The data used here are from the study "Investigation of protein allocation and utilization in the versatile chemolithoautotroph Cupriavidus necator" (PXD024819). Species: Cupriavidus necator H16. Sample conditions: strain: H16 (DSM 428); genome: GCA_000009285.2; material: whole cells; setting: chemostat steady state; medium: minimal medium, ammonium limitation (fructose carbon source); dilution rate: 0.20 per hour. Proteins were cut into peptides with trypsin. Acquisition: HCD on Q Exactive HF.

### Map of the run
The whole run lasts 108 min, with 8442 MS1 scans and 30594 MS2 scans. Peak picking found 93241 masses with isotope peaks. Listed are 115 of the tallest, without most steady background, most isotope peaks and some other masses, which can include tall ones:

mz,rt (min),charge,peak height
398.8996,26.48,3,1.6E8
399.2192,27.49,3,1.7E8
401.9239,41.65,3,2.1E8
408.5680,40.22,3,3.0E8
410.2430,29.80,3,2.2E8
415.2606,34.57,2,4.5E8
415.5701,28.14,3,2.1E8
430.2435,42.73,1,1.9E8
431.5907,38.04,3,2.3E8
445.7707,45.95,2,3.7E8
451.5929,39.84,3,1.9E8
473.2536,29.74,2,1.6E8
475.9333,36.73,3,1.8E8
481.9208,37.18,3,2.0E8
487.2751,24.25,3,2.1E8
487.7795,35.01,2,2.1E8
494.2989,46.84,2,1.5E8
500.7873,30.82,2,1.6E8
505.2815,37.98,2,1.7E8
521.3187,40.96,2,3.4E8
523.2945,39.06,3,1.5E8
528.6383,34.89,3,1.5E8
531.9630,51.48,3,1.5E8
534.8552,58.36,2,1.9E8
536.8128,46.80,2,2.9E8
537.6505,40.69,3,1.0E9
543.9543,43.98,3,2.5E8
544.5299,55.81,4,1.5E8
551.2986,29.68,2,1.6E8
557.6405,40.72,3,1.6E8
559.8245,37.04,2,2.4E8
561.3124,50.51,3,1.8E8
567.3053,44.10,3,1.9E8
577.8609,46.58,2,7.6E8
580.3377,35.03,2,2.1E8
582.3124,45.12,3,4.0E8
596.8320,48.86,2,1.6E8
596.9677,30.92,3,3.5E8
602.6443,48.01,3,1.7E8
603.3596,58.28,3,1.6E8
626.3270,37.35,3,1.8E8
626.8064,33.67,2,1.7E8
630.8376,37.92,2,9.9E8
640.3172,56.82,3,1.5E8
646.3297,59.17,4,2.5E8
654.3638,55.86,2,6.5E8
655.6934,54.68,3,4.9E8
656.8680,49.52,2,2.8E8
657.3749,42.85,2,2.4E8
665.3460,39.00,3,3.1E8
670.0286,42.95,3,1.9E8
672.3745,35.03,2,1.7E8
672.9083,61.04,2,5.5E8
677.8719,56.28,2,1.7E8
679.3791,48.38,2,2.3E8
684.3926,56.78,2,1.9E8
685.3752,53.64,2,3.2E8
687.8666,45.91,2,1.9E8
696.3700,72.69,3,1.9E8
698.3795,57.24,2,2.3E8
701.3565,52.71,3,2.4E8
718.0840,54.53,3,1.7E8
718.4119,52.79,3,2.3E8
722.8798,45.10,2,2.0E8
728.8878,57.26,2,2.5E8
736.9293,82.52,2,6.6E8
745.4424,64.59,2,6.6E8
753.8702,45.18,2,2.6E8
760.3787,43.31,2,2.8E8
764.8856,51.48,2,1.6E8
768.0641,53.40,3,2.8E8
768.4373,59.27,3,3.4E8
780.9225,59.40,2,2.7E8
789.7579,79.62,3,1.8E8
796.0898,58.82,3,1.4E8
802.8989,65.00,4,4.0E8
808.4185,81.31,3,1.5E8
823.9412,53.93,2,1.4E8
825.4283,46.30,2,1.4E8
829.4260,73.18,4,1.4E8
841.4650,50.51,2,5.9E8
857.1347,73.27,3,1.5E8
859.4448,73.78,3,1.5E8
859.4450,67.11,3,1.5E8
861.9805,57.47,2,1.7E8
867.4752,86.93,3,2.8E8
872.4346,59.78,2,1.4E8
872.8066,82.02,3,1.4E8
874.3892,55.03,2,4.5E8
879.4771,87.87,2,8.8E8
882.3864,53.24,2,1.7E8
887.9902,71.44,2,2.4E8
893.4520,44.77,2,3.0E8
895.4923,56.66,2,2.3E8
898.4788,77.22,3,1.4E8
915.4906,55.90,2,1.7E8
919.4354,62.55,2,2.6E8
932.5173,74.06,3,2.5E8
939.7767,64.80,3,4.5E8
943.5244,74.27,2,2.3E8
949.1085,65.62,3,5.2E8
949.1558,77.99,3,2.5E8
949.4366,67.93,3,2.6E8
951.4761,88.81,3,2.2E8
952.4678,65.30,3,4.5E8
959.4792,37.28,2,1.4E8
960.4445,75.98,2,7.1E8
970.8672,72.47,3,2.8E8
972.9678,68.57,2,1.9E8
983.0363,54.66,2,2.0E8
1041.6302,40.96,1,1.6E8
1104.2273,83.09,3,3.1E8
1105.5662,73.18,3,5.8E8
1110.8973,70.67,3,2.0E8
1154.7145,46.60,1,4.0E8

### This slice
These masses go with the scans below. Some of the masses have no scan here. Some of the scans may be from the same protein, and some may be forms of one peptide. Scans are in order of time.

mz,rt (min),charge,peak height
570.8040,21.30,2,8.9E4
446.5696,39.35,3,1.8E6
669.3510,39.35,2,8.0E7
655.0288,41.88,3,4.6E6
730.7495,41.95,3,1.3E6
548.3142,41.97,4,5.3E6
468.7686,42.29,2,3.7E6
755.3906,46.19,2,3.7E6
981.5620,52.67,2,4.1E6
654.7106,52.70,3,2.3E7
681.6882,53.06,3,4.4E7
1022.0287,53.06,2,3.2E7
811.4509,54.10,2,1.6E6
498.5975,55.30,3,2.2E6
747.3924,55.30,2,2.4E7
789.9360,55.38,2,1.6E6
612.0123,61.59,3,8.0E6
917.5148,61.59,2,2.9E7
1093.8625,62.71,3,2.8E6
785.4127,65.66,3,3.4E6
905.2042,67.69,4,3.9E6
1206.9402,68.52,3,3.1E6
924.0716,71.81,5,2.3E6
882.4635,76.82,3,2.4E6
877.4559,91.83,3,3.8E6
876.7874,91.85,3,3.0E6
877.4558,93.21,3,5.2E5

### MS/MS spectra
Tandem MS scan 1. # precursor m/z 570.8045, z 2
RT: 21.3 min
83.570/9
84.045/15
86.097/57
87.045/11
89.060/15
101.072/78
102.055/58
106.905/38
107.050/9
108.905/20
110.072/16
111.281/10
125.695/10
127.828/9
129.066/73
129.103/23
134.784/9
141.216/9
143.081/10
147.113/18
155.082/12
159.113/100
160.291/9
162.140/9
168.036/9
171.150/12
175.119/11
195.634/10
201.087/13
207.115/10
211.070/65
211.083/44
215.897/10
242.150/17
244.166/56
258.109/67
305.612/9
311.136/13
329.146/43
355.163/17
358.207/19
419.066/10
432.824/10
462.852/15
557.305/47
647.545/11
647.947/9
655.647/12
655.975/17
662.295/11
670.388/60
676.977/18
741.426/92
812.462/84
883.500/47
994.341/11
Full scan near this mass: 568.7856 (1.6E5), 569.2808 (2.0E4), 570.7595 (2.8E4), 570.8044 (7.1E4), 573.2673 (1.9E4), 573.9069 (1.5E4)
Best match: GAEAAALQANPK, 0.99
Ions assigned: 147.113 y1, 244.166 y2, 358.207 y3, 557.305 y5, 670.388 y6, 741.426 y7, 812.462 y8, 883.500 y9, 129.066 b2, 258.109 b3, 329.146 b4, 129.103 y1-H2O, 311.136 b4-H2O, 101.072 a2, 143.081 int. AA, 201.087 int. AE, 242.150 int. LQ, 84.045 immonium E-H2O, 86.097 immonium L/I, 102.055 immonium E

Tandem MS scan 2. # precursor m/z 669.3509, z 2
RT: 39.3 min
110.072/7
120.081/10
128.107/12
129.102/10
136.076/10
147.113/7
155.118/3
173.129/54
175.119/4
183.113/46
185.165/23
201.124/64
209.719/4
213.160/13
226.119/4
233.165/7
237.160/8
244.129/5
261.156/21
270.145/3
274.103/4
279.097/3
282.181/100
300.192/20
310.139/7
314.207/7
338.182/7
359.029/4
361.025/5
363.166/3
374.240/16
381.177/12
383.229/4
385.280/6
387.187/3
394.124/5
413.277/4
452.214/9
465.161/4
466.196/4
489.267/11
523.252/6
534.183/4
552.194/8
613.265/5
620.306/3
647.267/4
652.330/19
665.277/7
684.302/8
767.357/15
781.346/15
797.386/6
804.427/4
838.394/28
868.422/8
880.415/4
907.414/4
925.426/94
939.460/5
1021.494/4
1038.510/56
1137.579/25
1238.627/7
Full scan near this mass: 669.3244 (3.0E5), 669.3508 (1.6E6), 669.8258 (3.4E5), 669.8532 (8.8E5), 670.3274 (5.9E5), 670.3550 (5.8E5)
Best match: VTVLSADYDLNK, 0.99
Ions assigned: 147.113 y1, 261.156 y2, 374.240 y3, 489.267 y4, 652.330 y5, 767.357 y6, 838.394 y7, 925.426 y8, 1038.510 y9, 1137.579 y10, 1238.627 y11, 201.124 b2, 300.192 b3, 413.277 b4, 129.102 y1-H2O, 244.129 y2-NH3, 907.414 y8-H2O, 183.113 b2-H2O, 282.181 b3-H2O, 173.129 a2, 385.280 a4, 185.165 int. VL-CO, 213.160 int. VL, 274.103 int. SAD, 279.097 int. DY, 314.207 int. TVL, 387.187 int. LSAD, 394.124 int. DYD, 465.161 int. ADYD, 136.076 immonium Y

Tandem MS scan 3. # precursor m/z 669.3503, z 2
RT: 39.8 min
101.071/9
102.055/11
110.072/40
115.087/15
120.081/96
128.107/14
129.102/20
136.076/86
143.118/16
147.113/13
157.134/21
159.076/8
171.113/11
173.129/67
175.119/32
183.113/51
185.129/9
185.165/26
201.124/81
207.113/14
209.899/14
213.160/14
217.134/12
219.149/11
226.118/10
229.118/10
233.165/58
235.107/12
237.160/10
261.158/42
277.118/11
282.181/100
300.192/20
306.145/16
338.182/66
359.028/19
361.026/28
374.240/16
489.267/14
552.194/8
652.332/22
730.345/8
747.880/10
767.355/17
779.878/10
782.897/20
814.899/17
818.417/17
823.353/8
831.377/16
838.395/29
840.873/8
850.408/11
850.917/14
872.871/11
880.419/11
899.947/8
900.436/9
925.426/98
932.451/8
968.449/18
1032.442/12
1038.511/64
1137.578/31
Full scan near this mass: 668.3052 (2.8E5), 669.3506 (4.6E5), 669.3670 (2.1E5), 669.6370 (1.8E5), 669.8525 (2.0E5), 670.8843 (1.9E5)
Same precursor as scan 2. Recurring here: that scan's y3, y4, y5, y6, y7, y8, y9 and y10.
Best match: VTVLSADYDLNK, 0.99
Ions assigned: 147.113 y1, 261.158 y2, 374.240 y3, 489.267 y4, 652.332 y5, 767.355 y6, 838.395 y7, 925.426 y8, 1038.511 y9, 1137.578 y10, 201.124 b2, 300.192 b3, 129.102 y1-H2O, 183.113 b2-H2O, 282.181 b3-H2O, 173.129 a2, 159.076 int. SA, 185.165 int. VL-CO, 213.160 int. VL, 229.118 int. DL, 136.076 immonium Y

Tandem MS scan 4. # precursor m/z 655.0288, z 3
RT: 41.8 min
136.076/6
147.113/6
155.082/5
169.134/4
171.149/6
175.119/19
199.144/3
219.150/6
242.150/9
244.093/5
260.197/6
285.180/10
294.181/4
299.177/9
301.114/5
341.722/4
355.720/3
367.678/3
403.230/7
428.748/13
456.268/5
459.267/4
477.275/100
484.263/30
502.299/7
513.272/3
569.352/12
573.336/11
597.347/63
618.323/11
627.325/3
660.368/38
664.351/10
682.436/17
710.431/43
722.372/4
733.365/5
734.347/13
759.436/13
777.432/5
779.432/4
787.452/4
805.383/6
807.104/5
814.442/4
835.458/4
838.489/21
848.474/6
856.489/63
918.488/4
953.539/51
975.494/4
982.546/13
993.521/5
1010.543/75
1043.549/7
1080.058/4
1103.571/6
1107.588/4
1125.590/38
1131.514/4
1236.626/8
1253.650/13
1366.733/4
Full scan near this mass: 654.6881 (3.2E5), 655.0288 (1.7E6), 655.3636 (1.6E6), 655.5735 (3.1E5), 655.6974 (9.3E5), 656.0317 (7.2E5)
Best match: GRGNVIIQN(deam)GPPVSAVLDR, 0.95
Ions assigned: 175.119 y1, 403.230 y3, 502.299 y4, 573.336 y5, 660.368 y6, 759.436 y7, 856.489 y8, 428.748 y8++, 953.539 y9, 477.275 y9++, 1125.590 y11, 1253.650 y12, 627.325 y12++, 1366.733 y13, 484.263 b5, 597.347 b6, 299.177 b6++, 710.431 b7, 355.720 b7++, 838.489 b8, 1010.543 b10, 1107.588 b11, 1236.626 y12-NH3, 618.323 y12-H2O++, 456.268 a5, 569.352 a6, 682.436 a7, 982.546 a10, 155.082 int. GP, 242.150 int. IQ, 244.093 int. QN(deam), 294.181 int. PPV, 301.114 int. QN(deam)G

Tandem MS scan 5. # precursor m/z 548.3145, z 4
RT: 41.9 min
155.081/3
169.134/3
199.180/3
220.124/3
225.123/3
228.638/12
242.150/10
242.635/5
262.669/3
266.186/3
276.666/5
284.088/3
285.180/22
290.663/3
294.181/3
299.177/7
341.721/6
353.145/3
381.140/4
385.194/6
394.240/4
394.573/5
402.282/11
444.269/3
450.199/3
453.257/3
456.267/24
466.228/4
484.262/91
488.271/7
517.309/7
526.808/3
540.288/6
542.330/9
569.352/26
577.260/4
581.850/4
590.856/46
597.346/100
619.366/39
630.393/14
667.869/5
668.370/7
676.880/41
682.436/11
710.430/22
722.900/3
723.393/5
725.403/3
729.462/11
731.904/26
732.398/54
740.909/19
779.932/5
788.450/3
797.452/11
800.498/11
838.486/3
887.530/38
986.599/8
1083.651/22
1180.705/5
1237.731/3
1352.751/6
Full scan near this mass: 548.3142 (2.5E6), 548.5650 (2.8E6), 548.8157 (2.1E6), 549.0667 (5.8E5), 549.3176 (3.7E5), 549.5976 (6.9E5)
Compared with scan 4, this peptide measures about 227.16 Da heavier. Shared peaks include scan 4's b5, b6, b6++, b7 and b8. Moved by the same mass: scan 4's y1 to 402.282 (y3 here), y3 to 630.393 (y5 here), y4 to 729.462 (y6 here), y5 to 800.498 (y7 here), y6 to 887.530 (y8 here).
Best match: GRGNVIIQN(deam)GPPVSAVLDRVK, 0.99
Ions assigned: 402.282 y3, 517.309 y4, 630.393 y5, 729.462 y6, 800.498 y7, 887.530 y8, 444.269 y8++, 986.599 y9, 1083.651 y10, 542.330 y10++, 1180.705 y11, 590.856 y11++, 394.240 y11+++, 1237.731 y12, 619.366 y12++, 1352.751 y13, 676.880 y13++, 740.909 y14++, 797.452 y15++, 385.194 b4, 484.262 b5, 242.635 b5++, 597.346 b6, 299.177 b6++, 710.430 b7, 838.486 b8, 581.850 y11-H2O++, 667.869 y13-H2O++, 668.370 y13-NH3++, 731.904 y14-H2O++, 732.398 y14-NH3++, 788.450 y15-H2O++, 290.663 b6-NH3++, 456.267 a5, 569.352 a6, 682.436 a7, 155.081 int. GP, 242.150 int. IQ, 294.181 int. PPV, 394.573 y11+++ isotope

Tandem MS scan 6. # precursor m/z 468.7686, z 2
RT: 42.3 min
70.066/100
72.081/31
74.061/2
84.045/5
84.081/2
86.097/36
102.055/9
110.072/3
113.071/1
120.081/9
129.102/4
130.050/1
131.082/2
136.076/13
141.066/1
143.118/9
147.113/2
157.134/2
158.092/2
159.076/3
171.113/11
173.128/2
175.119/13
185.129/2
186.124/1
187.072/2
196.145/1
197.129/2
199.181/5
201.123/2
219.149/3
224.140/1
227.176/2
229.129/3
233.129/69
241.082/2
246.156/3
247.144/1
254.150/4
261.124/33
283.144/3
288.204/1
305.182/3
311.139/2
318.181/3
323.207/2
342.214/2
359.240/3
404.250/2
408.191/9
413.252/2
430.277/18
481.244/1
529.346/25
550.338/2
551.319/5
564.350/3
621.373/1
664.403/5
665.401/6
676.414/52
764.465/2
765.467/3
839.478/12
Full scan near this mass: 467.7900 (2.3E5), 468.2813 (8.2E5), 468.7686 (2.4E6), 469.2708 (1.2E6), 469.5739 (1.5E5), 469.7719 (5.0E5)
Best match: PYFVALAR, 0.99
Ions assigned: 175.119 y1, 246.156 y2, 359.240 y3, 430.277 y4, 529.346 y5, 676.414 y6, 839.478 y7, 261.124 b2, 408.191 b3, 158.092 y1-NH3, 229.129 y2-NH3, 342.214 y3-NH3, 413.252 y4-NH3, 233.129 a2, 143.118 int. VA-CO, 157.134 int. AL-CO, 171.113 int. VA, 185.129 int. AL, 219.149 int. FV-CO, 247.144 int. FV, 283.144 int. YF-CO, 311.139 int. YF, 318.181 int. FVA, 481.244 int. YFVA, 70.066 immonium P, 72.081 immonium V, 86.097 immonium L/I, 120.081 immonium F, 136.076 immonium Y

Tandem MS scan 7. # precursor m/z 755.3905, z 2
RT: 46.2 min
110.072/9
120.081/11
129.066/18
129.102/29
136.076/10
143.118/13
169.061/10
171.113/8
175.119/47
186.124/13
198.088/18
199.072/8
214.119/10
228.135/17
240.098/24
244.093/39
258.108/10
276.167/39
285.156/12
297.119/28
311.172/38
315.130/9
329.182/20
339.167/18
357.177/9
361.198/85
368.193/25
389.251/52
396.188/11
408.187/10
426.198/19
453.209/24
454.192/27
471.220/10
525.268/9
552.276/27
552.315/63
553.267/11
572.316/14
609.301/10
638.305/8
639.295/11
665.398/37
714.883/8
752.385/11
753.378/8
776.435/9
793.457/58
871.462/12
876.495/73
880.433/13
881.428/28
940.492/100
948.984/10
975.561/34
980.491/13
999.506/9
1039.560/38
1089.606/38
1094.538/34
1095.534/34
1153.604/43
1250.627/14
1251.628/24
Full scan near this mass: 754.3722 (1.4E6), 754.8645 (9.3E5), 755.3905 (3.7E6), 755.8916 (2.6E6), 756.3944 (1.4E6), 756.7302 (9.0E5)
Best match: EGGLNVM(ox)QLYLTR, 0.99
Ions assigned: 175.119 y1, 276.167 y2, 389.251 y3, 552.315 y4, 665.398 y5, 793.457 y6, 940.492 y7, 1039.560 y8, 1153.604 y9, 244.093 b3, 357.177 b4, 471.220 b5, 776.435 y6-NH3, 876.495 y7-CH4SO, 975.561 y8-CH4SO, 1089.606 y9-CH4SO, 169.061 b2-H2O, 339.167 b4-H2O, 453.209 b5-H2O, 454.192 b5-NH3, 552.276 b6-H2O, 553.267 b6-NH3, 329.182 a4, 143.118 int. GL-CO, 171.113 int. GL, 186.124 int. NV-CO, 214.119 int. NV, 228.135 int. LN, 285.156 int. GLN, 136.076 immonium Y

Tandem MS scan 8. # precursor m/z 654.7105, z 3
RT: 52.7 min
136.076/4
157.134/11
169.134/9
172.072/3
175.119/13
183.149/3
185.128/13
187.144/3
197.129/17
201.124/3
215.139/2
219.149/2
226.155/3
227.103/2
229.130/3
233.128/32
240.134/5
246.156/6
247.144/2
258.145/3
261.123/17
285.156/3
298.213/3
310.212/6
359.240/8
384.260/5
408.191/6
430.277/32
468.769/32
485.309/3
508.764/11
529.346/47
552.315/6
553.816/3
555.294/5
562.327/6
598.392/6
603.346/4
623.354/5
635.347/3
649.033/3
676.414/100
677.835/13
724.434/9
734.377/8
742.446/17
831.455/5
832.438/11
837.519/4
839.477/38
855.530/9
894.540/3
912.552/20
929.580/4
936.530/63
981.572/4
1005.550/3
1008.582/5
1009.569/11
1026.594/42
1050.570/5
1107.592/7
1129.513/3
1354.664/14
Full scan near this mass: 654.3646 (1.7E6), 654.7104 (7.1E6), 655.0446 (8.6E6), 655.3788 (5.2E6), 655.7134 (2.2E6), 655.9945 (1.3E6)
Compared with scan 6, the neutral mass is about 1025.59 Da heavier. The peaks in common include that scan's y1, y2, y3, y4, y5, y6 and y7.
Best match: KVGVTLGSLGNPYFVALAR, 0.99
Ions assigned: 175.119 y1, 246.156 y2, 359.240 y3, 430.277 y4, 529.346 y5, 676.414 y6, 839.477 y7, 936.530 y8, 468.769 y8++, 1050.570 y9, 1107.592 y10, 384.260 b4, 485.309 b5, 598.392 b6, 742.446 b8, 855.530 b9, 912.552 b10, 1026.594 b11, 562.327 b12++, 229.130 y2-NH3, 724.434 b8-H2O, 837.519 b9-H2O, 894.540 b10-H2O, 1008.582 b11-H2O, 1009.569 b11-NH3, 553.816 b12-NH3++, 635.347 b13-NH3++, 649.033 parent-NH3+++, 157.134 int. AL-CO, 172.072 int. GN, 185.128 int. AL, 187.144 int. TL-CO, 197.129 int. TL-H2O, 201.124 int. VT, 215.139 int. TL, 219.149 int. FV-CO, 233.128 int. PY-CO, 240.134 int. GVT-H2O, 247.144 int. FV, 258.145 int. GVT, 261.123 int. PY, 285.156 int. LGN, 408.191 int. PYF, 136.076 immonium Y

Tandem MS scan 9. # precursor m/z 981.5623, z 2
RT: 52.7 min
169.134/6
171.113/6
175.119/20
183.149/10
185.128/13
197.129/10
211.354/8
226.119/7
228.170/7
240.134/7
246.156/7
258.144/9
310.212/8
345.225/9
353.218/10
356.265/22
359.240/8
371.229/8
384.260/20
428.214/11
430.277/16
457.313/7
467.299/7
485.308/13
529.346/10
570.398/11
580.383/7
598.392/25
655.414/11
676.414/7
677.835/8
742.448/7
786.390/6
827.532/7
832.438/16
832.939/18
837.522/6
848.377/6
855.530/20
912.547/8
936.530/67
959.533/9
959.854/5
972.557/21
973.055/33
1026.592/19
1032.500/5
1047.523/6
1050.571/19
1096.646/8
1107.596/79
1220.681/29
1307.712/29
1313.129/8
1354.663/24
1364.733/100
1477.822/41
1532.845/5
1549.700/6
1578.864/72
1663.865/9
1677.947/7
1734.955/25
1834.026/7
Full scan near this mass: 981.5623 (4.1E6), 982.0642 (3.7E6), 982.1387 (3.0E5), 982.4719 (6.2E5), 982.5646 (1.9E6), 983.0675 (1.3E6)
Same neutral mass as scan 8, in a different charge state and at about the same time. Recurring here: that scan's y2, y3, y4, y5, y6, y8, y9 and y10.
Best match: KVGVTLGSLGNPYFVALAR, 0.99
Ions assigned: 175.119 y1, 246.156 y2, 359.240 y3, 430.277 y4, 529.346 y5, 676.414 y6, 936.530 y8, 1050.571 y9, 1107.596 y10, 1220.681 y11, 1307.712 y12, 1364.733 y13, 1477.822 y14, 1578.864 y15, 1677.947 y16, 1734.955 y17, 1834.026 y18, 228.170 b2, 384.260 b4, 485.308 b5, 598.392 b6, 655.414 b7, 742.448 b8, 855.530 b9, 912.547 b10, 1026.592 b11, 1532.845 b15, 467.299 b5-H2O, 580.383 b6-H2O, 837.522 b9-H2O, 356.265 a4, 457.313 a5, 570.398 a6, 827.532 a9, 972.557 parent-H2O++, 973.055 parent-NH3++, 171.113 int. LG, 185.128 int. AL, 240.134 int. GVT-H2O, 258.144 int. GVT, 371.229 int. GVTL

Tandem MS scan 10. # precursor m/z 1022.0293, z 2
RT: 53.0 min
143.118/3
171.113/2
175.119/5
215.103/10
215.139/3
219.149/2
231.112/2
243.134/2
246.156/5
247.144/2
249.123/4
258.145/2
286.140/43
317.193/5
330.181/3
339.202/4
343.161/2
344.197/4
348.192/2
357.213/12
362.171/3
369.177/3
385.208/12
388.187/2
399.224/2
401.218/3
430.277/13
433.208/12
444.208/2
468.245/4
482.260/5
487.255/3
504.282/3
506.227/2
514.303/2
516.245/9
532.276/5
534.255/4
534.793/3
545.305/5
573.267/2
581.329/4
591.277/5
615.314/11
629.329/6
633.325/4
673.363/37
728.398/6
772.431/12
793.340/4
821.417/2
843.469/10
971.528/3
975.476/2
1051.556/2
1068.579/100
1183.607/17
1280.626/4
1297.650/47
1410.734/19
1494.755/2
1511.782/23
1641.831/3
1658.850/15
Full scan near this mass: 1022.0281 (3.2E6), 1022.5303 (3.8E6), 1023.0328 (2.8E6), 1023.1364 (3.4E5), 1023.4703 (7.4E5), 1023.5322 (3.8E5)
Best match: VDAVFTINDPQAVGADLAAR, 0.99
Ions assigned: 175.119 y1, 246.156 y2, 317.193 y3, 430.277 y4, 545.305 y5, 673.363 y7, 772.431 y8, 843.469 y9, 971.528 y10, 1068.579 y11, 534.793 y11++, 1183.607 y12, 1297.650 y13, 1410.734 y14, 1511.782 y15, 1658.850 y16, 215.103 b2, 286.140 b3, 385.208 b4, 532.276 b5, 633.325 b6, 975.476 b9, 1051.556 y11-NH3, 1280.626 y13-NH3, 1494.755 y15-NH3, 1641.831 y16-NH3, 821.417 y16-NH3++, 615.314 b6-H2O, 728.398 b7-H2O, 258.145 a3, 357.213 a4, 504.282 a5, 143.118 int. AV-CO, 171.113 int. AV, 215.139 int. TI, 219.149 int. VF-CO, 231.112 int. FT-H2O, 247.144 int. VF, 249.123 int. FT, 330.181 int. VFT-H2O, 343.161 int. IND, 348.192 int. VFT, 433.208 int. DAVF, 444.208 int. TIND

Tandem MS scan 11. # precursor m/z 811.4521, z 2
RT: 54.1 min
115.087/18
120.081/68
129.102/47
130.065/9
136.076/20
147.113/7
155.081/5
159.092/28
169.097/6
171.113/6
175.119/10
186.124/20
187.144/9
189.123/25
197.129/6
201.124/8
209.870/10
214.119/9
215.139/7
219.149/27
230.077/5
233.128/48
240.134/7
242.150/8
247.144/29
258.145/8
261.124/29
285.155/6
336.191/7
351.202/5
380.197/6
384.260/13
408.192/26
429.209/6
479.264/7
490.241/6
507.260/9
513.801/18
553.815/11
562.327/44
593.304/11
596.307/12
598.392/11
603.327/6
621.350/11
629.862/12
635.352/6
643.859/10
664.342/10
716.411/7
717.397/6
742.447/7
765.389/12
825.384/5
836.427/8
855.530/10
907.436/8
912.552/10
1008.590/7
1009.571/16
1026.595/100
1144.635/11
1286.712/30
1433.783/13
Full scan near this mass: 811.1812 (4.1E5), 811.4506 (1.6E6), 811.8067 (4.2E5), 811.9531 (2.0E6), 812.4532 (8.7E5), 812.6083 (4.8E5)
Relative to scan 8, the neutral mass is about 340.22 Da lighter. Recurring here: scan 8's b4, b6, b8, b9, b10, b11 and b12++. Moved by the same mass: scan 8's y5 to 189.123 (y2 here), y6 to 336.191 (y3 here), y8 to 596.307 (y5 here).
Best match: KVGVTLGSLGNPYFVA, 0.99
Ions assigned: 189.123 y2, 336.191 y3, 596.307 y5, 384.260 b4, 598.392 b6, 742.447 b8, 855.530 b9, 912.552 b10, 1026.595 b11, 513.801 b11++, 562.327 b12++, 1286.712 b13, 643.859 b13++, 1433.783 b14, 717.397 b14++, 171.113 y2-H2O, 1008.590 b11-H2O, 1009.571 b11-NH3, 553.815 b12-NH3++, 635.352 b13-NH3++, 187.144 int. TL-CO, 197.129 int. TL-H2O, 201.124 int. VT, 215.139 int. TL, 219.149 int. FV-CO, 233.128 int. PY-CO, 240.134 int. GVT-H2O, 247.144 int. FV, 258.145 int. GVT, 261.124 int. PY, 285.155 int. LGN, 408.192 int. PYF, 507.260 int. PYFV, 120.081 immonium F, 136.076 immonium Y

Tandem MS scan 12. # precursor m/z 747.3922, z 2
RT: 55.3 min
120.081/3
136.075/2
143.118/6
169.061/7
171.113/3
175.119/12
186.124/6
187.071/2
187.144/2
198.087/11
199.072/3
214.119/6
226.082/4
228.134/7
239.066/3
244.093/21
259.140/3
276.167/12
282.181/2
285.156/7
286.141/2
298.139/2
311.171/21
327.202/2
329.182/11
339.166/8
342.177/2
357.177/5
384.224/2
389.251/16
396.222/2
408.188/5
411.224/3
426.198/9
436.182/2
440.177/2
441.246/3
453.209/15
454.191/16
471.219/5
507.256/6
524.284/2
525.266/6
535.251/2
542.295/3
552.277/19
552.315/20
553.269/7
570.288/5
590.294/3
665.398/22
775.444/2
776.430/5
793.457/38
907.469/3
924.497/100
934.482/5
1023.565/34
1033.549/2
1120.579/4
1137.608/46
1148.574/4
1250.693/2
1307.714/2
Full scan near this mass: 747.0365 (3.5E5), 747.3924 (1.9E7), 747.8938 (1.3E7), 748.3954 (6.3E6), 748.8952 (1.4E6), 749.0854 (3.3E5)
Relative to scan 7, this peptide measures about 16.00 Da lighter. Recurring here: that scan's b4, b5, y1, y2, y3, y4, y5 and y6. Moved by the same mass: that scan's y7 to 924.497, y8 to 1023.565, y9 to 1137.608.
Best match: EGGLNVMQLYLTR, 0.99
Ions assigned: 175.119 y1, 276.167 y2, 389.251 y3, 552.315 y4, 665.398 y5, 793.457 y6, 924.497 y7, 1023.565 y8, 1137.608 y9, 1250.693 y10, 1307.714 y11, 187.071 b2, 244.093 b3, 357.177 b4, 471.219 b5, 570.288 b6, 259.140 y2-NH3, 775.444 y6-H2O, 776.430 y6-NH3, 907.469 y7-NH3, 1120.579 y9-NH3, 169.061 b2-H2O, 226.082 b3-H2O, 339.166 b4-H2O, 453.209 b5-H2O, 454.191 b5-NH3, 552.277 b6-H2O, 329.182 a4, 542.295 a6, 143.118 int. GL-CO, 171.113 int. GL, 186.124 int. NV-CO, 214.119 int. NV, 228.134 int. LN, 285.156 int. GLN, 327.202 int. LNV, 342.177 int. GGLN, 384.224 int. GLNV, 136.075 immonium Y

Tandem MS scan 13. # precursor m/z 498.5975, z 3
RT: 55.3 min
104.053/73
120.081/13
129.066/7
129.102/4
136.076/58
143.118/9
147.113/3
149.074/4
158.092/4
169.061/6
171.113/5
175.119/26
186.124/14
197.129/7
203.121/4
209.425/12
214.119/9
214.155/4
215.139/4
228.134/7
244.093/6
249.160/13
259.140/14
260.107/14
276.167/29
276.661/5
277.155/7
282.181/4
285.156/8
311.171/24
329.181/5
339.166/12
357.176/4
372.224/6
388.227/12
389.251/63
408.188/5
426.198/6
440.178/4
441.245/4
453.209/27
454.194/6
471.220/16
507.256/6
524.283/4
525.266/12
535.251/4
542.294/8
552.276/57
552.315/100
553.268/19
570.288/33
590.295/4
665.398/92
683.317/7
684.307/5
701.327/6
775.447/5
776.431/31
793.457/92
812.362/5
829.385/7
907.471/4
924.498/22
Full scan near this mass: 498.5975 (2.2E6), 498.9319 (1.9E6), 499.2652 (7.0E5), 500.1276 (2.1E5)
The same neutral mass as scan 12, in a different charge state and at about the same time. Shared peaks include scan 12's b6, y1, y2, y3, y4, y5, y6 and y7.
Best match: EGGLNVMQLYLTR, 0.99
Ions assigned: 175.119 y1, 276.167 y2, 389.251 y3, 552.315 y4, 276.661 y4++, 665.398 y5, 793.457 y6, 924.498 y7, 244.093 b3, 357.176 b4, 471.220 b5, 570.288 b6, 701.327 b7, 829.385 b8, 158.092 y1-NH3, 259.140 y2-NH3, 372.224 y3-NH3, 186.124 y3-H2O++, 775.447 y6-H2O, 776.431 y6-NH3, 388.227 y6-H2O++, 907.471 y7-NH3, 169.061 b2-H2O, 339.166 b4-H2O, 453.209 b5-H2O, 454.194 b5-NH3, 552.276 b6-H2O, 683.317 b7-H2O, 684.307 b7-NH3, 812.362 b8-NH3, 329.181 a4, 542.294 a6, 143.118 int. GL-CO, 171.113 int. GL, 197.129 int. LT-H2O, 214.119 int. NV, 215.139 int. LT, 228.134 int. LN, 249.160 int. LY-CO, 260.107 int. MQ, 277.155 int. LY, 285.156 int. GLN, 104.053 immonium M, 136.076 immonium Y

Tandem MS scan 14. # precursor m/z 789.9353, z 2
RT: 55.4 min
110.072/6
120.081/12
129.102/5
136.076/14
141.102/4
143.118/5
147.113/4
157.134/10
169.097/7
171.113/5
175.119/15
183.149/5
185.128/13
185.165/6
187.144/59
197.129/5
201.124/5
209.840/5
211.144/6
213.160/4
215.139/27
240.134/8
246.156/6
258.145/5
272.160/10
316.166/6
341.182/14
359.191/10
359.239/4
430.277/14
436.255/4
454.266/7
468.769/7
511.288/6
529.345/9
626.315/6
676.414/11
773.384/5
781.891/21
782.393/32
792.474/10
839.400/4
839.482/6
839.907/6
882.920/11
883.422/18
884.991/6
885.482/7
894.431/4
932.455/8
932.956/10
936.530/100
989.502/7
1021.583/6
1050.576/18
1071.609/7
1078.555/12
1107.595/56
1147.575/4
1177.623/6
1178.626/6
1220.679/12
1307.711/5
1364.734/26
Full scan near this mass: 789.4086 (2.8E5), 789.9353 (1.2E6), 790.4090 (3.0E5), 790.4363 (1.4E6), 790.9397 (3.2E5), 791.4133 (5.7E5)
Relative to scan 8, this peptide measures about 383.25 Da lighter. Recurring here: scan 8's y4, y5, y6, y7, y8, y8++, y9 and y10. Shifted by that mass: scan 8's b6 to 215.139 (b2 here), b8 to 359.191 (b4 here).
Best match: TLGSLGNPYFVALAR, 0.99
Ions assigned: 175.119 y1, 246.156 y2, 359.239 y3, 430.277 y4, 529.345 y5, 676.414 y6, 839.482 y7, 936.530 y8, 468.769 y8++, 1050.576 y9, 1107.595 y10, 1220.679 y11, 1307.711 y12, 1364.734 y13, 215.139 b2, 272.160 b3, 359.191 b4, 197.129 b2-H2O, 341.182 b4-H2O, 454.266 b5-H2O, 511.288 b6-H2O, 626.315 b7-NH3, 187.144 a2, 143.118 int. LG-CO, 157.134 int. AL-CO, 171.113 int. LG, 185.128 int. AL, 201.124 int. SL, 240.134 int. LGS-H2O, 258.145 int. LGS, 120.081 immonium F, 136.076 immonium Y

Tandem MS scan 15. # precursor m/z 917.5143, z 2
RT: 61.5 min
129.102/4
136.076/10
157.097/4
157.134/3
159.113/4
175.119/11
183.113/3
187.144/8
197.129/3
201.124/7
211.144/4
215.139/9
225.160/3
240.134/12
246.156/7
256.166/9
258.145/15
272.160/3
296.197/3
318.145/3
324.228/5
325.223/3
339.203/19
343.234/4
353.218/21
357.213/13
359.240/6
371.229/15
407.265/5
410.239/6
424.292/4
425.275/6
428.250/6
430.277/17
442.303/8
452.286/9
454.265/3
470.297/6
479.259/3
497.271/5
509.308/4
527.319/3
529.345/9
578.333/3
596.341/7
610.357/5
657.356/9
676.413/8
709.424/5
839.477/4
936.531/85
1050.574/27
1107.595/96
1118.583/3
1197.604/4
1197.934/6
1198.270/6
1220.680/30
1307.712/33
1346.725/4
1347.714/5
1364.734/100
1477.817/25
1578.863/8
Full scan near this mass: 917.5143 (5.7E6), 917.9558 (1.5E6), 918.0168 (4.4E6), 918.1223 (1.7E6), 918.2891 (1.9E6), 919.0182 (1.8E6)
Compared with scan 8, the neutral mass is about 128.10 Da lighter. Shared peaks include scan 8's y3, y4, y5, y6, y7, y8, y9 and y10. Shifted by that mass: that scan's b4 to 256.166 (b3 here), b5 to 357.213 (b4 here), b6 to 470.297 (b5 here).
Best match: VGVTLGSLGNPYFVALAR, 0.99
Ions assigned: 175.119 y1, 246.156 y2, 359.240 y3, 430.277 y4, 529.345 y5, 676.413 y6, 839.477 y7, 936.531 y8, 1050.574 y9, 1107.595 y10, 1220.680 y11, 1307.712 y12, 1364.734 y13, 1477.817 y14, 1578.863 y15, 157.097 b2, 256.166 b3, 357.213 b4, 470.297 b5, 527.319 b6, 1346.725 y13-H2O, 1347.714 y13-NH3, 339.203 b4-H2O, 452.286 b5-H2O, 509.308 b6-H2O, 596.341 b7-H2O, 709.424 b8-H2O, 129.102 a2, 442.303 a5, 183.113 int. VT-H2O, 187.144 int. TL-CO, 197.129 int. TL-H2O, 201.124 int. VT, 215.139 int. TL, 240.134 int. GVT-H2O, 258.145 int. GVT, 272.160 int. TLG, 371.229 int. GVTL, 136.076 immonium Y

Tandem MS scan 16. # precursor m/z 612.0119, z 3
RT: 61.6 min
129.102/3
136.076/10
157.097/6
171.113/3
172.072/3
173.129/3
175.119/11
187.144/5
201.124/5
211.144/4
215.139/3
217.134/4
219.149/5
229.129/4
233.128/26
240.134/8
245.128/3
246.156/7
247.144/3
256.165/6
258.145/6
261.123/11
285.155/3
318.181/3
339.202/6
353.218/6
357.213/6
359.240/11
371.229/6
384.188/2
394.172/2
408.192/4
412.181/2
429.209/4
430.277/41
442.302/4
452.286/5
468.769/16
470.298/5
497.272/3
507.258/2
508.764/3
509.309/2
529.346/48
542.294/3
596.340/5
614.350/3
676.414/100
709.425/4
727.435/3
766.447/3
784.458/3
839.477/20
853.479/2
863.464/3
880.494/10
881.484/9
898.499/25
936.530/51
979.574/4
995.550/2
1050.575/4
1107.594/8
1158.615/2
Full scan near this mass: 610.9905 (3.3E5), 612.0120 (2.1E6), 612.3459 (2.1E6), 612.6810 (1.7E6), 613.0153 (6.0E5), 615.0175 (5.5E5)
Same neutral mass as scan 15, in a different charge state and at about the same time. Recurring here: scan 15's y3, y4, y5, y6, y7, y8, y9 and y10.
Best match: VGVTLGSLGNPYFVALAR, 0.99
Ions assigned: 175.119 y1, 246.156 y2, 359.240 y3, 430.277 y4, 529.346 y5, 676.414 y6, 839.477 y7, 936.530 y8, 468.769 y8++, 1050.575 y9, 1107.594 y10, 157.097 b2, 256.165 b3, 357.213 b4, 470.298 b5, 614.350 b7, 727.435 b8, 784.458 b9, 898.499 b10, 995.550 b11, 1158.615 b12, 229.129 y2-NH3, 339.202 b4-H2O, 452.286 b5-H2O, 509.309 b6-H2O, 596.340 b7-H2O, 709.425 b8-H2O, 766.447 b9-H2O, 880.494 b10-H2O, 129.102 a2, 442.302 a5, 171.113 int. LG, 172.072 int. GN, 173.129 int. VT-CO, 187.144 int. TL-CO, 201.124 int. VT, 215.139 int. TL, 219.149 int. FV-CO, 233.128 int. PY-CO, 240.134 int. GVT-H2O, 247.144 int. FV, 258.145 int. GVT, 261.123 int. PY, 285.155 int. LGN, 318.181 int. FVA, 371.229 int. GVTL, 408.192 int. PYF, 507.258 int. PYFV, 136.076 immonium Y

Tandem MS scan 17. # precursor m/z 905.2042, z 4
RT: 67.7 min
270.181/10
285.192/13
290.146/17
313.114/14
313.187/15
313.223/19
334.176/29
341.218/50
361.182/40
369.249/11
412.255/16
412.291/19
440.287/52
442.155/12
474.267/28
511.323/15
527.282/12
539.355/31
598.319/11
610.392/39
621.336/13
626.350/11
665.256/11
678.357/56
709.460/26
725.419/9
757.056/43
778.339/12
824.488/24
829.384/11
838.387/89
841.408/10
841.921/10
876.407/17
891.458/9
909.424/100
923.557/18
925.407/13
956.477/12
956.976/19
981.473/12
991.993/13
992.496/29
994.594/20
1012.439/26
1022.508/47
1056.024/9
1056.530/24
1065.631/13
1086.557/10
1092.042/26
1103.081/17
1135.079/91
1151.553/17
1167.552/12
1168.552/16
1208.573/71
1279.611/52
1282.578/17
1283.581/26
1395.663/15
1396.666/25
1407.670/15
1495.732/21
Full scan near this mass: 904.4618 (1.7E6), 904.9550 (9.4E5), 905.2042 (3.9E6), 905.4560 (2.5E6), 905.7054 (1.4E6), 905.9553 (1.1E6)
Best match: AGIVVVAVDVAAAGADATVQTDNTQAGELAC(cam)GFIADR picked at isotope +1, 0.98
Ions assigned: 290.146 y2, 361.182 y3, 474.267 y4, 621.336 y5, 678.357 y6, 838.387 y7, 909.424 y8, 1022.508 y9, 1151.553 y10, 1208.573 y11, 1279.611 y12, 1407.670 y13, 341.218 b4, 440.287 b5, 539.355 b6, 610.392 b7, 709.460 b8, 824.488 b9, 923.557 b10, 994.594 b11, 1065.631 b12, 313.223 a4, 412.291 a5, 270.181 int. GIV, 313.187 int. VAAA, 369.249 int. GIVV

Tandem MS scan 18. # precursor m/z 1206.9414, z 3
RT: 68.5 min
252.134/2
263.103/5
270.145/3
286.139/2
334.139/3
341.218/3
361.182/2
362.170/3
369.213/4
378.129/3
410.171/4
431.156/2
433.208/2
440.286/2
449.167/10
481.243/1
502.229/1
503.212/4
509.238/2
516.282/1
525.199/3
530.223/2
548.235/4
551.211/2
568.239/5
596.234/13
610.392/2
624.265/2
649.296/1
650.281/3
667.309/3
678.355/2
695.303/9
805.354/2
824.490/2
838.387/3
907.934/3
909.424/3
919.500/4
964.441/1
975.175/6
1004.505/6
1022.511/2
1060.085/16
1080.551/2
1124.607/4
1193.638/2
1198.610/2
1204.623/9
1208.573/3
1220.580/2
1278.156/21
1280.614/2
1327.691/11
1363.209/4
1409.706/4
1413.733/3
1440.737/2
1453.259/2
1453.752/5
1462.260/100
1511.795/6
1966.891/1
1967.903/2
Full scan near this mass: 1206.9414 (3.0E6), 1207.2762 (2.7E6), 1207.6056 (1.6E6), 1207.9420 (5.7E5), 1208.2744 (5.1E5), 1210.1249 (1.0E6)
Best match: ADFDFVPTAVFC(cam)EPAIGAVGLTEAQAIAAAGRPER picked at isotope +1, 0.90
Ions assigned: 919.500 y19++, 1060.085 y22++, 1124.607 y23++, 1204.623 y24++, 1278.156 y25++, 1327.691 y26++, 1363.209 y27++, 1413.733 y28++, 1462.260 y29++, 1511.795 y30++, 334.139 b3, 449.167 b4, 596.234 b5, 695.303 b6, 964.441 b9, 1193.638 y12-NH3, 1453.259 y29-H2O++, 1453.752 y29-NH3++, 431.156 b4-H2O, 568.239 a5, 667.309 a6, 252.134 int. PTA-H2O, 263.103 int. DF, 270.145 int. PTA, 341.218 int. IGAV, 362.170 int. DFV, 369.213 int. VPTA, 378.129 int. DFD, 410.171 int. FDF, 509.238 int. FDFV, 516.282 int. PTAVF, 525.199 int. DFDF

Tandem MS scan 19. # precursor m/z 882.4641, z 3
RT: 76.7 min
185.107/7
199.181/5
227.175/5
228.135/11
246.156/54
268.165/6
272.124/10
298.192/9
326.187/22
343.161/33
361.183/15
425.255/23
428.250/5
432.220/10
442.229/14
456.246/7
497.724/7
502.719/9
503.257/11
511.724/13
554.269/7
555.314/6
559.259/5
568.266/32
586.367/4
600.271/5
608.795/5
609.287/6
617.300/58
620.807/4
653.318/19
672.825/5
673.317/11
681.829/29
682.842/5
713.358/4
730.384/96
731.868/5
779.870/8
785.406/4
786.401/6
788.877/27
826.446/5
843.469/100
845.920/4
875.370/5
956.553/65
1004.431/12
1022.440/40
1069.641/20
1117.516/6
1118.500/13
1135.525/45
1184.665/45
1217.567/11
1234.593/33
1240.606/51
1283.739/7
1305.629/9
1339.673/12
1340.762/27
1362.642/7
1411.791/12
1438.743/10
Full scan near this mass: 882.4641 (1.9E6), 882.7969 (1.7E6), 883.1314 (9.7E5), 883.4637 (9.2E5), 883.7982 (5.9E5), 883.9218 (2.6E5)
Best match: QFM(ox)HIDSFIVAGVDLILINAADAR, 0.99
Ions assigned: 246.156 y2, 361.183 y3, 432.220 y4, 503.257 y5, 617.300 y6, 730.384 y7, 843.469 y8, 956.553 y9, 1069.641 y10, 1184.665 y11, 1283.739 y12, 1340.762 y13, 1411.791 y14, 673.317 b5, 875.370 b7, 1022.440 b8, 511.724 b8++, 1135.525 b9, 568.266 b9++, 1234.593 b10, 1305.629 b11, 653.318 b11++, 1362.642 b12, 681.829 b12++, 788.877 b14++, 600.271 y6-NH3, 713.358 y7-NH3, 826.446 y8-NH3, 1004.431 b8-H2O, 502.719 b8-H2O++, 1117.516 b9-H2O, 1118.500 b9-NH3, 559.259 b9-H2O++, 1217.567 b10-NH3, 608.795 b10-H2O++, 609.287 b10-NH3++, 672.825 b12-H2O++, 779.870 b14-H2O++, 199.181 int. LI-CO, 227.175 int. LI, 228.135 int. IN, 272.124 int. GVD, 343.161 int. AGVD

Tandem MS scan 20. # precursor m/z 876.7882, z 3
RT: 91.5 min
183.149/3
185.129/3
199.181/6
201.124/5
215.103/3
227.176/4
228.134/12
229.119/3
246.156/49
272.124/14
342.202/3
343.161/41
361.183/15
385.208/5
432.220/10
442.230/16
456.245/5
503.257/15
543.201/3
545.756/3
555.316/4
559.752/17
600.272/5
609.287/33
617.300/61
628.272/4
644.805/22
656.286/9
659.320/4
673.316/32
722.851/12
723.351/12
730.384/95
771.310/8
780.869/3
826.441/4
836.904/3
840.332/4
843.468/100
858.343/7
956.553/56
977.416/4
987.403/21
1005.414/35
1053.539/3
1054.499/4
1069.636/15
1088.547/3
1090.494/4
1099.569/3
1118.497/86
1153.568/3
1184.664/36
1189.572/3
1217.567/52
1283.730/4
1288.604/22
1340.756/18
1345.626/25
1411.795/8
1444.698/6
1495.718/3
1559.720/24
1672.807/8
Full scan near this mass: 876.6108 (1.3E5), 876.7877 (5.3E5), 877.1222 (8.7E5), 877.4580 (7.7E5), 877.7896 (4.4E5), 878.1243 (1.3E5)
Relative to scan 19, the neutral mass is about 17.03 Da lighter. The peaks in common include that scan's y7, y8, y9, y10, y11, y12, y13 and y14. Shifted by that mass, divided by the ion's charge: that scan's b5 to 656.286, b7 to 858.343, b8 to 1005.414, b9 to 1118.497, b9++ to 559.752.
Best match: (pyro)-QFM(ox)HIDSFIVAGVDLILINAADAR, 0.99
Ions assigned: 246.156 y2, 361.183 y3, 432.220 y4, 503.257 y5, 617.300 y6, 730.384 y7, 843.468 y8, 956.553 y9, 1069.636 y10, 1184.664 y11, 1283.730 y12, 1340.756 y13, 1411.795 y14, 543.201 b4, 656.286 b5, 771.310 b6, 858.343 b7, 1005.414 b8, 1118.497 b9, 559.752 b9++, 1217.567 b10, 609.287 b10++, 1288.604 b11, 644.805 b11++, 1345.626 b12, 673.316 b12++, 1444.698 b13, 722.851 b13++, 1559.720 b14, 1672.807 b15, 836.904 b15++, 600.272 y6-NH3, 826.441 y8-NH3, 840.332 b7-H2O, 987.403 b8-H2O, 1054.499 b9-CH4SO, 1153.568 b10-CH4SO, 1495.718 b14-CH4SO, 977.416 a8, 1189.572 a10, 199.181 int. LI-CO, 201.124 int. ID-CO, 215.103 int. VD, 227.176 int. LI, 228.134 int. IN, 229.119 int. ID, 272.124 int. GVD, 342.202 int. DLI, 343.161 int. AGVD, 385.208 int. GVDL, 723.351 b13++ isotope

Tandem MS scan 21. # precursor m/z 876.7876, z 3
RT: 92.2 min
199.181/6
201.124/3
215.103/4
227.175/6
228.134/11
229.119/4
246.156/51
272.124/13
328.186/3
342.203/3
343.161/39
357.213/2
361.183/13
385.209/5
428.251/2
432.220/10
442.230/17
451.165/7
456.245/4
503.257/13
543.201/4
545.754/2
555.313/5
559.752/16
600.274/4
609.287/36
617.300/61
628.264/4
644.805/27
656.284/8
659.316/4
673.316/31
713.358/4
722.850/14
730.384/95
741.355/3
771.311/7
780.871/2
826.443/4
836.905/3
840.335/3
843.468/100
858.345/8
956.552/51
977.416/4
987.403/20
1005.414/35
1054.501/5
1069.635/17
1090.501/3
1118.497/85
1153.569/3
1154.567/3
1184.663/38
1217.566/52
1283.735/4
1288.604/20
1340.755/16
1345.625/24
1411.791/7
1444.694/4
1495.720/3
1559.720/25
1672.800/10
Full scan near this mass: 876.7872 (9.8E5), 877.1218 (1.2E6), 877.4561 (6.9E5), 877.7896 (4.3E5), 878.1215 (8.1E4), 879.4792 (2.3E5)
Same precursor as scan 20. Recurring here: that scan's y7, y8, y9, y10, y11, y12, y13 and y14.
Best match: (pyro)-QFM(ox)HIDSFIVAGVDLILINAADAR, 0.99
Ions assigned: 246.156 y2, 361.183 y3, 432.220 y4, 503.257 y5, 617.300 y6, 730.384 y7, 843.468 y8, 956.552 y9, 1069.635 y10, 1184.663 y11, 1283.735 y12, 1340.755 y13, 1411.791 y14, 543.201 b4, 656.284 b5, 771.311 b6, 858.345 b7, 1005.414 b8, 1118.497 b9, 559.752 b9++, 1217.566 b10, 609.287 b10++, 1288.604 b11, 644.805 b11++, 1345.625 b12, 673.316 b12++, 1444.694 b13, 722.850 b13++, 1559.720 b14, 1672.800 b15, 836.905 b15++, 600.274 y6-NH3, 713.358 y7-NH3, 826.443 y8-NH3, 840.335 b7-H2O, 987.403 b8-H2O, 1054.501 b9-CH4SO, 1153.569 b10-CH4SO, 1495.720 b14-CH4SO, 977.416 a8, 1090.501 a9, 199.181 int. LI-CO, 201.124 int. ID-CO, 215.103 int. VD, 227.175 int. LI, 228.134 int. IN, 229.119 int. ID, 272.124 int. GVD, 328.186 int. VDL, 342.203 int. DLI, 343.161 int. AGVD, 385.209 int. GVDL, 1154.567 b10-CH4SO isotope

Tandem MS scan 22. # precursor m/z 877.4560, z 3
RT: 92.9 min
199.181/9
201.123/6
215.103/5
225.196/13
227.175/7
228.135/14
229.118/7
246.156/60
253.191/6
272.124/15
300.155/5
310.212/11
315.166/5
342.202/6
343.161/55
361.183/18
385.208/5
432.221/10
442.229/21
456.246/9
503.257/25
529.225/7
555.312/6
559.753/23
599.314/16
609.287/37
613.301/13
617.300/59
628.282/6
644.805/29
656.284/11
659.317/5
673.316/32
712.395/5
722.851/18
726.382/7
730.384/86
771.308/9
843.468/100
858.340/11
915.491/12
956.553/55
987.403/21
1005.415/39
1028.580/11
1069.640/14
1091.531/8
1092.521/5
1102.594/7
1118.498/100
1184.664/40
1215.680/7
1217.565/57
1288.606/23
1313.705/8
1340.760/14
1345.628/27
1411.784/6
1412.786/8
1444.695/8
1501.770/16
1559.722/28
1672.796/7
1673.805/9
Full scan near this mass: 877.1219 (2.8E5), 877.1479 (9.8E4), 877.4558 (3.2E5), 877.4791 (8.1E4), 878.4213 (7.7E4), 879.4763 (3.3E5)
Against scan 19, the neutral mass is about 15.02 Da lighter. Shared peaks include scan 19's y6, y7, y8, y9, y10, y11, y13 and y14.
Best match: Q(deam)FMHIDSFIVAGVDLILINAADAR, 0.50; QFMHIDSFIVAGVDLILINAADAR picked at isotope +1, 0.35
A deamidated peptide is hard to tell from a heavier isotope of the unmodified one.
Ions assigned for the leading candidate: 246.156 y2, 361.183 y3, 432.221 y4, 503.257 y5, 617.300 y6, 730.384 y7, 843.468 y8, 956.553 y9, 1069.640 y10, 1184.664 y11, 1340.760 y13, 1411.784 y14, 228.135 int. VAG, 272.124 int. GVD, 342.202 int. DLI, 343.161 int. AGVD, 385.208 int. GVDL, 1412.786 y14 isotope

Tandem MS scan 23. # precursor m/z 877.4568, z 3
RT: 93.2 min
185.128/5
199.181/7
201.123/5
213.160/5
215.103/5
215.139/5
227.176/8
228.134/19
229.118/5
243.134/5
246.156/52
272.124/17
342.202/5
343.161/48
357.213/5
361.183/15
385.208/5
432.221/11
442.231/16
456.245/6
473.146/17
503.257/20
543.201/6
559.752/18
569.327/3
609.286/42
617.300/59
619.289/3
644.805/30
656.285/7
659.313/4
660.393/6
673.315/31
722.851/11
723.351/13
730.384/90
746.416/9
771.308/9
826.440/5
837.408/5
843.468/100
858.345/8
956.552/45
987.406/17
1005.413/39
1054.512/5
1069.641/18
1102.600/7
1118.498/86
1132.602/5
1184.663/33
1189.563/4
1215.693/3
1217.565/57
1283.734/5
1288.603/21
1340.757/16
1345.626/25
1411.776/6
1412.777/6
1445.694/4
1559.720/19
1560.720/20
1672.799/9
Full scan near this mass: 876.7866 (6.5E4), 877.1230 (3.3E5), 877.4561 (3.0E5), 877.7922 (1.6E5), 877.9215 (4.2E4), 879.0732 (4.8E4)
Relative to scan 19, this peptide measures about 15.02 Da lighter. The peaks in common include that scan's y6, y7, y8, y9, y10, y11, y12 and y13.
Best match: Q(deam)FMHIDSFIVAGVDLILINAADAR, 0.50; QFMHIDSFIVAGVDLILINAADAR picked at isotope +1, 0.40
A deamidated peptide is hard to tell from a heavier isotope of the unmodified one.
Ions assigned for the leading candidate: 246.156 y2, 361.183 y3, 432.221 y4, 503.257 y5, 617.300 y6, 730.384 y7, 843.468 y8, 956.552 y9, 1069.641 y10, 1184.663 y11, 1283.734 y12, 1340.757 y13, 826.440 y8-NH3, 228.134 int. VAG, 272.124 int. GVD, 342.202 int. DLI, 343.161 int. AGVD, 385.208 int. GVDL

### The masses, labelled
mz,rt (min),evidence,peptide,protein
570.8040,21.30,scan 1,GAEAAALQANPK,frcB
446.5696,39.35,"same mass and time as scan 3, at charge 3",VTVLSADYDLNK,frcB
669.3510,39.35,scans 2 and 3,VTVLSADYDLNK,frcB
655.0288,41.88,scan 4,GRGNVIIQN(deam)GPPVSAVLDR,frcB
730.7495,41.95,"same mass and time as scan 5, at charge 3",GRGNVIIQN(deam)GPPVSAVLDRVK,frcB
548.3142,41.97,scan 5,GRGNVIIQN(deam)GPPVSAVLDRVK,frcB
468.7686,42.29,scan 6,PYFVALAR,frcB
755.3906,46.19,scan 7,EGGLNVM(ox)QLYLTR,frcB
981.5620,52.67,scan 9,KVGVTLGSLGNPYFVALAR,frcB
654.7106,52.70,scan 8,KVGVTLGSLGNPYFVALAR,frcB
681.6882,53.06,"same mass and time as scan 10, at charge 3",VDAVFTINDPQAVGADLAAR,frcB
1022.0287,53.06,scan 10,VDAVFTINDPQAVGADLAAR,frcB
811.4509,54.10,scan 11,KVGVTLGSLGNPYFVA,frcB
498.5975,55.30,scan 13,EGGLNVMQLYLTR,frcB
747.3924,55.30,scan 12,EGGLNVMQLYLTR,frcB
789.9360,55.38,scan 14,TLGSLGNPYFVALAR,frcB
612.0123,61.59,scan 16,VGVTLGSLGNPYFVALAR,frcB
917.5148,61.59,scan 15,VGVTLGSLGNPYFVALAR,frcB
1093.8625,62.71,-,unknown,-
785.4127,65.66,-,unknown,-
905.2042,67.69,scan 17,AGIVVVAVDVAAAGADATVQTDNTQAGELAC(cam)GFIADR picked at isotope +1,frcB
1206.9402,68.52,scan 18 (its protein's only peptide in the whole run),ADFDFVPTAVFC(cam)EPAIGAVGLTEAQAIAAAGRPER picked at isotope +1,FAD-dependent oxidoreductase (A0AAE5ZGT6) (rests on one peptide)
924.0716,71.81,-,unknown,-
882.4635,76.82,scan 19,QFM(ox)HIDSFIVAGVDLILINAADAR,frcB
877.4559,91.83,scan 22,Q(deam)FMHIDSFIVAGVDLILINAADAR (uncertain),frcB
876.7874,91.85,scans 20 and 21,(pyro)-QFM(ox)HIDSFIVAGVDLILINAADAR,frcB
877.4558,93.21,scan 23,Q(deam)FMHIDSFIVAGVDLILINAADAR (uncertain),frcB

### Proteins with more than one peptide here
- Scans 1, 2, 3, 4, 5, 6, 7, 8, 9, 10, 11, 12, 13, 14, 15, 16, 17, 19, 20, 21, 22 and 23: 13 peptides of ABC transporter (frcB, Q0K137). These scans cover residues 45-75, 78-113, 125-161, 164-184, 210-222 and 226-245 of its 328 residues.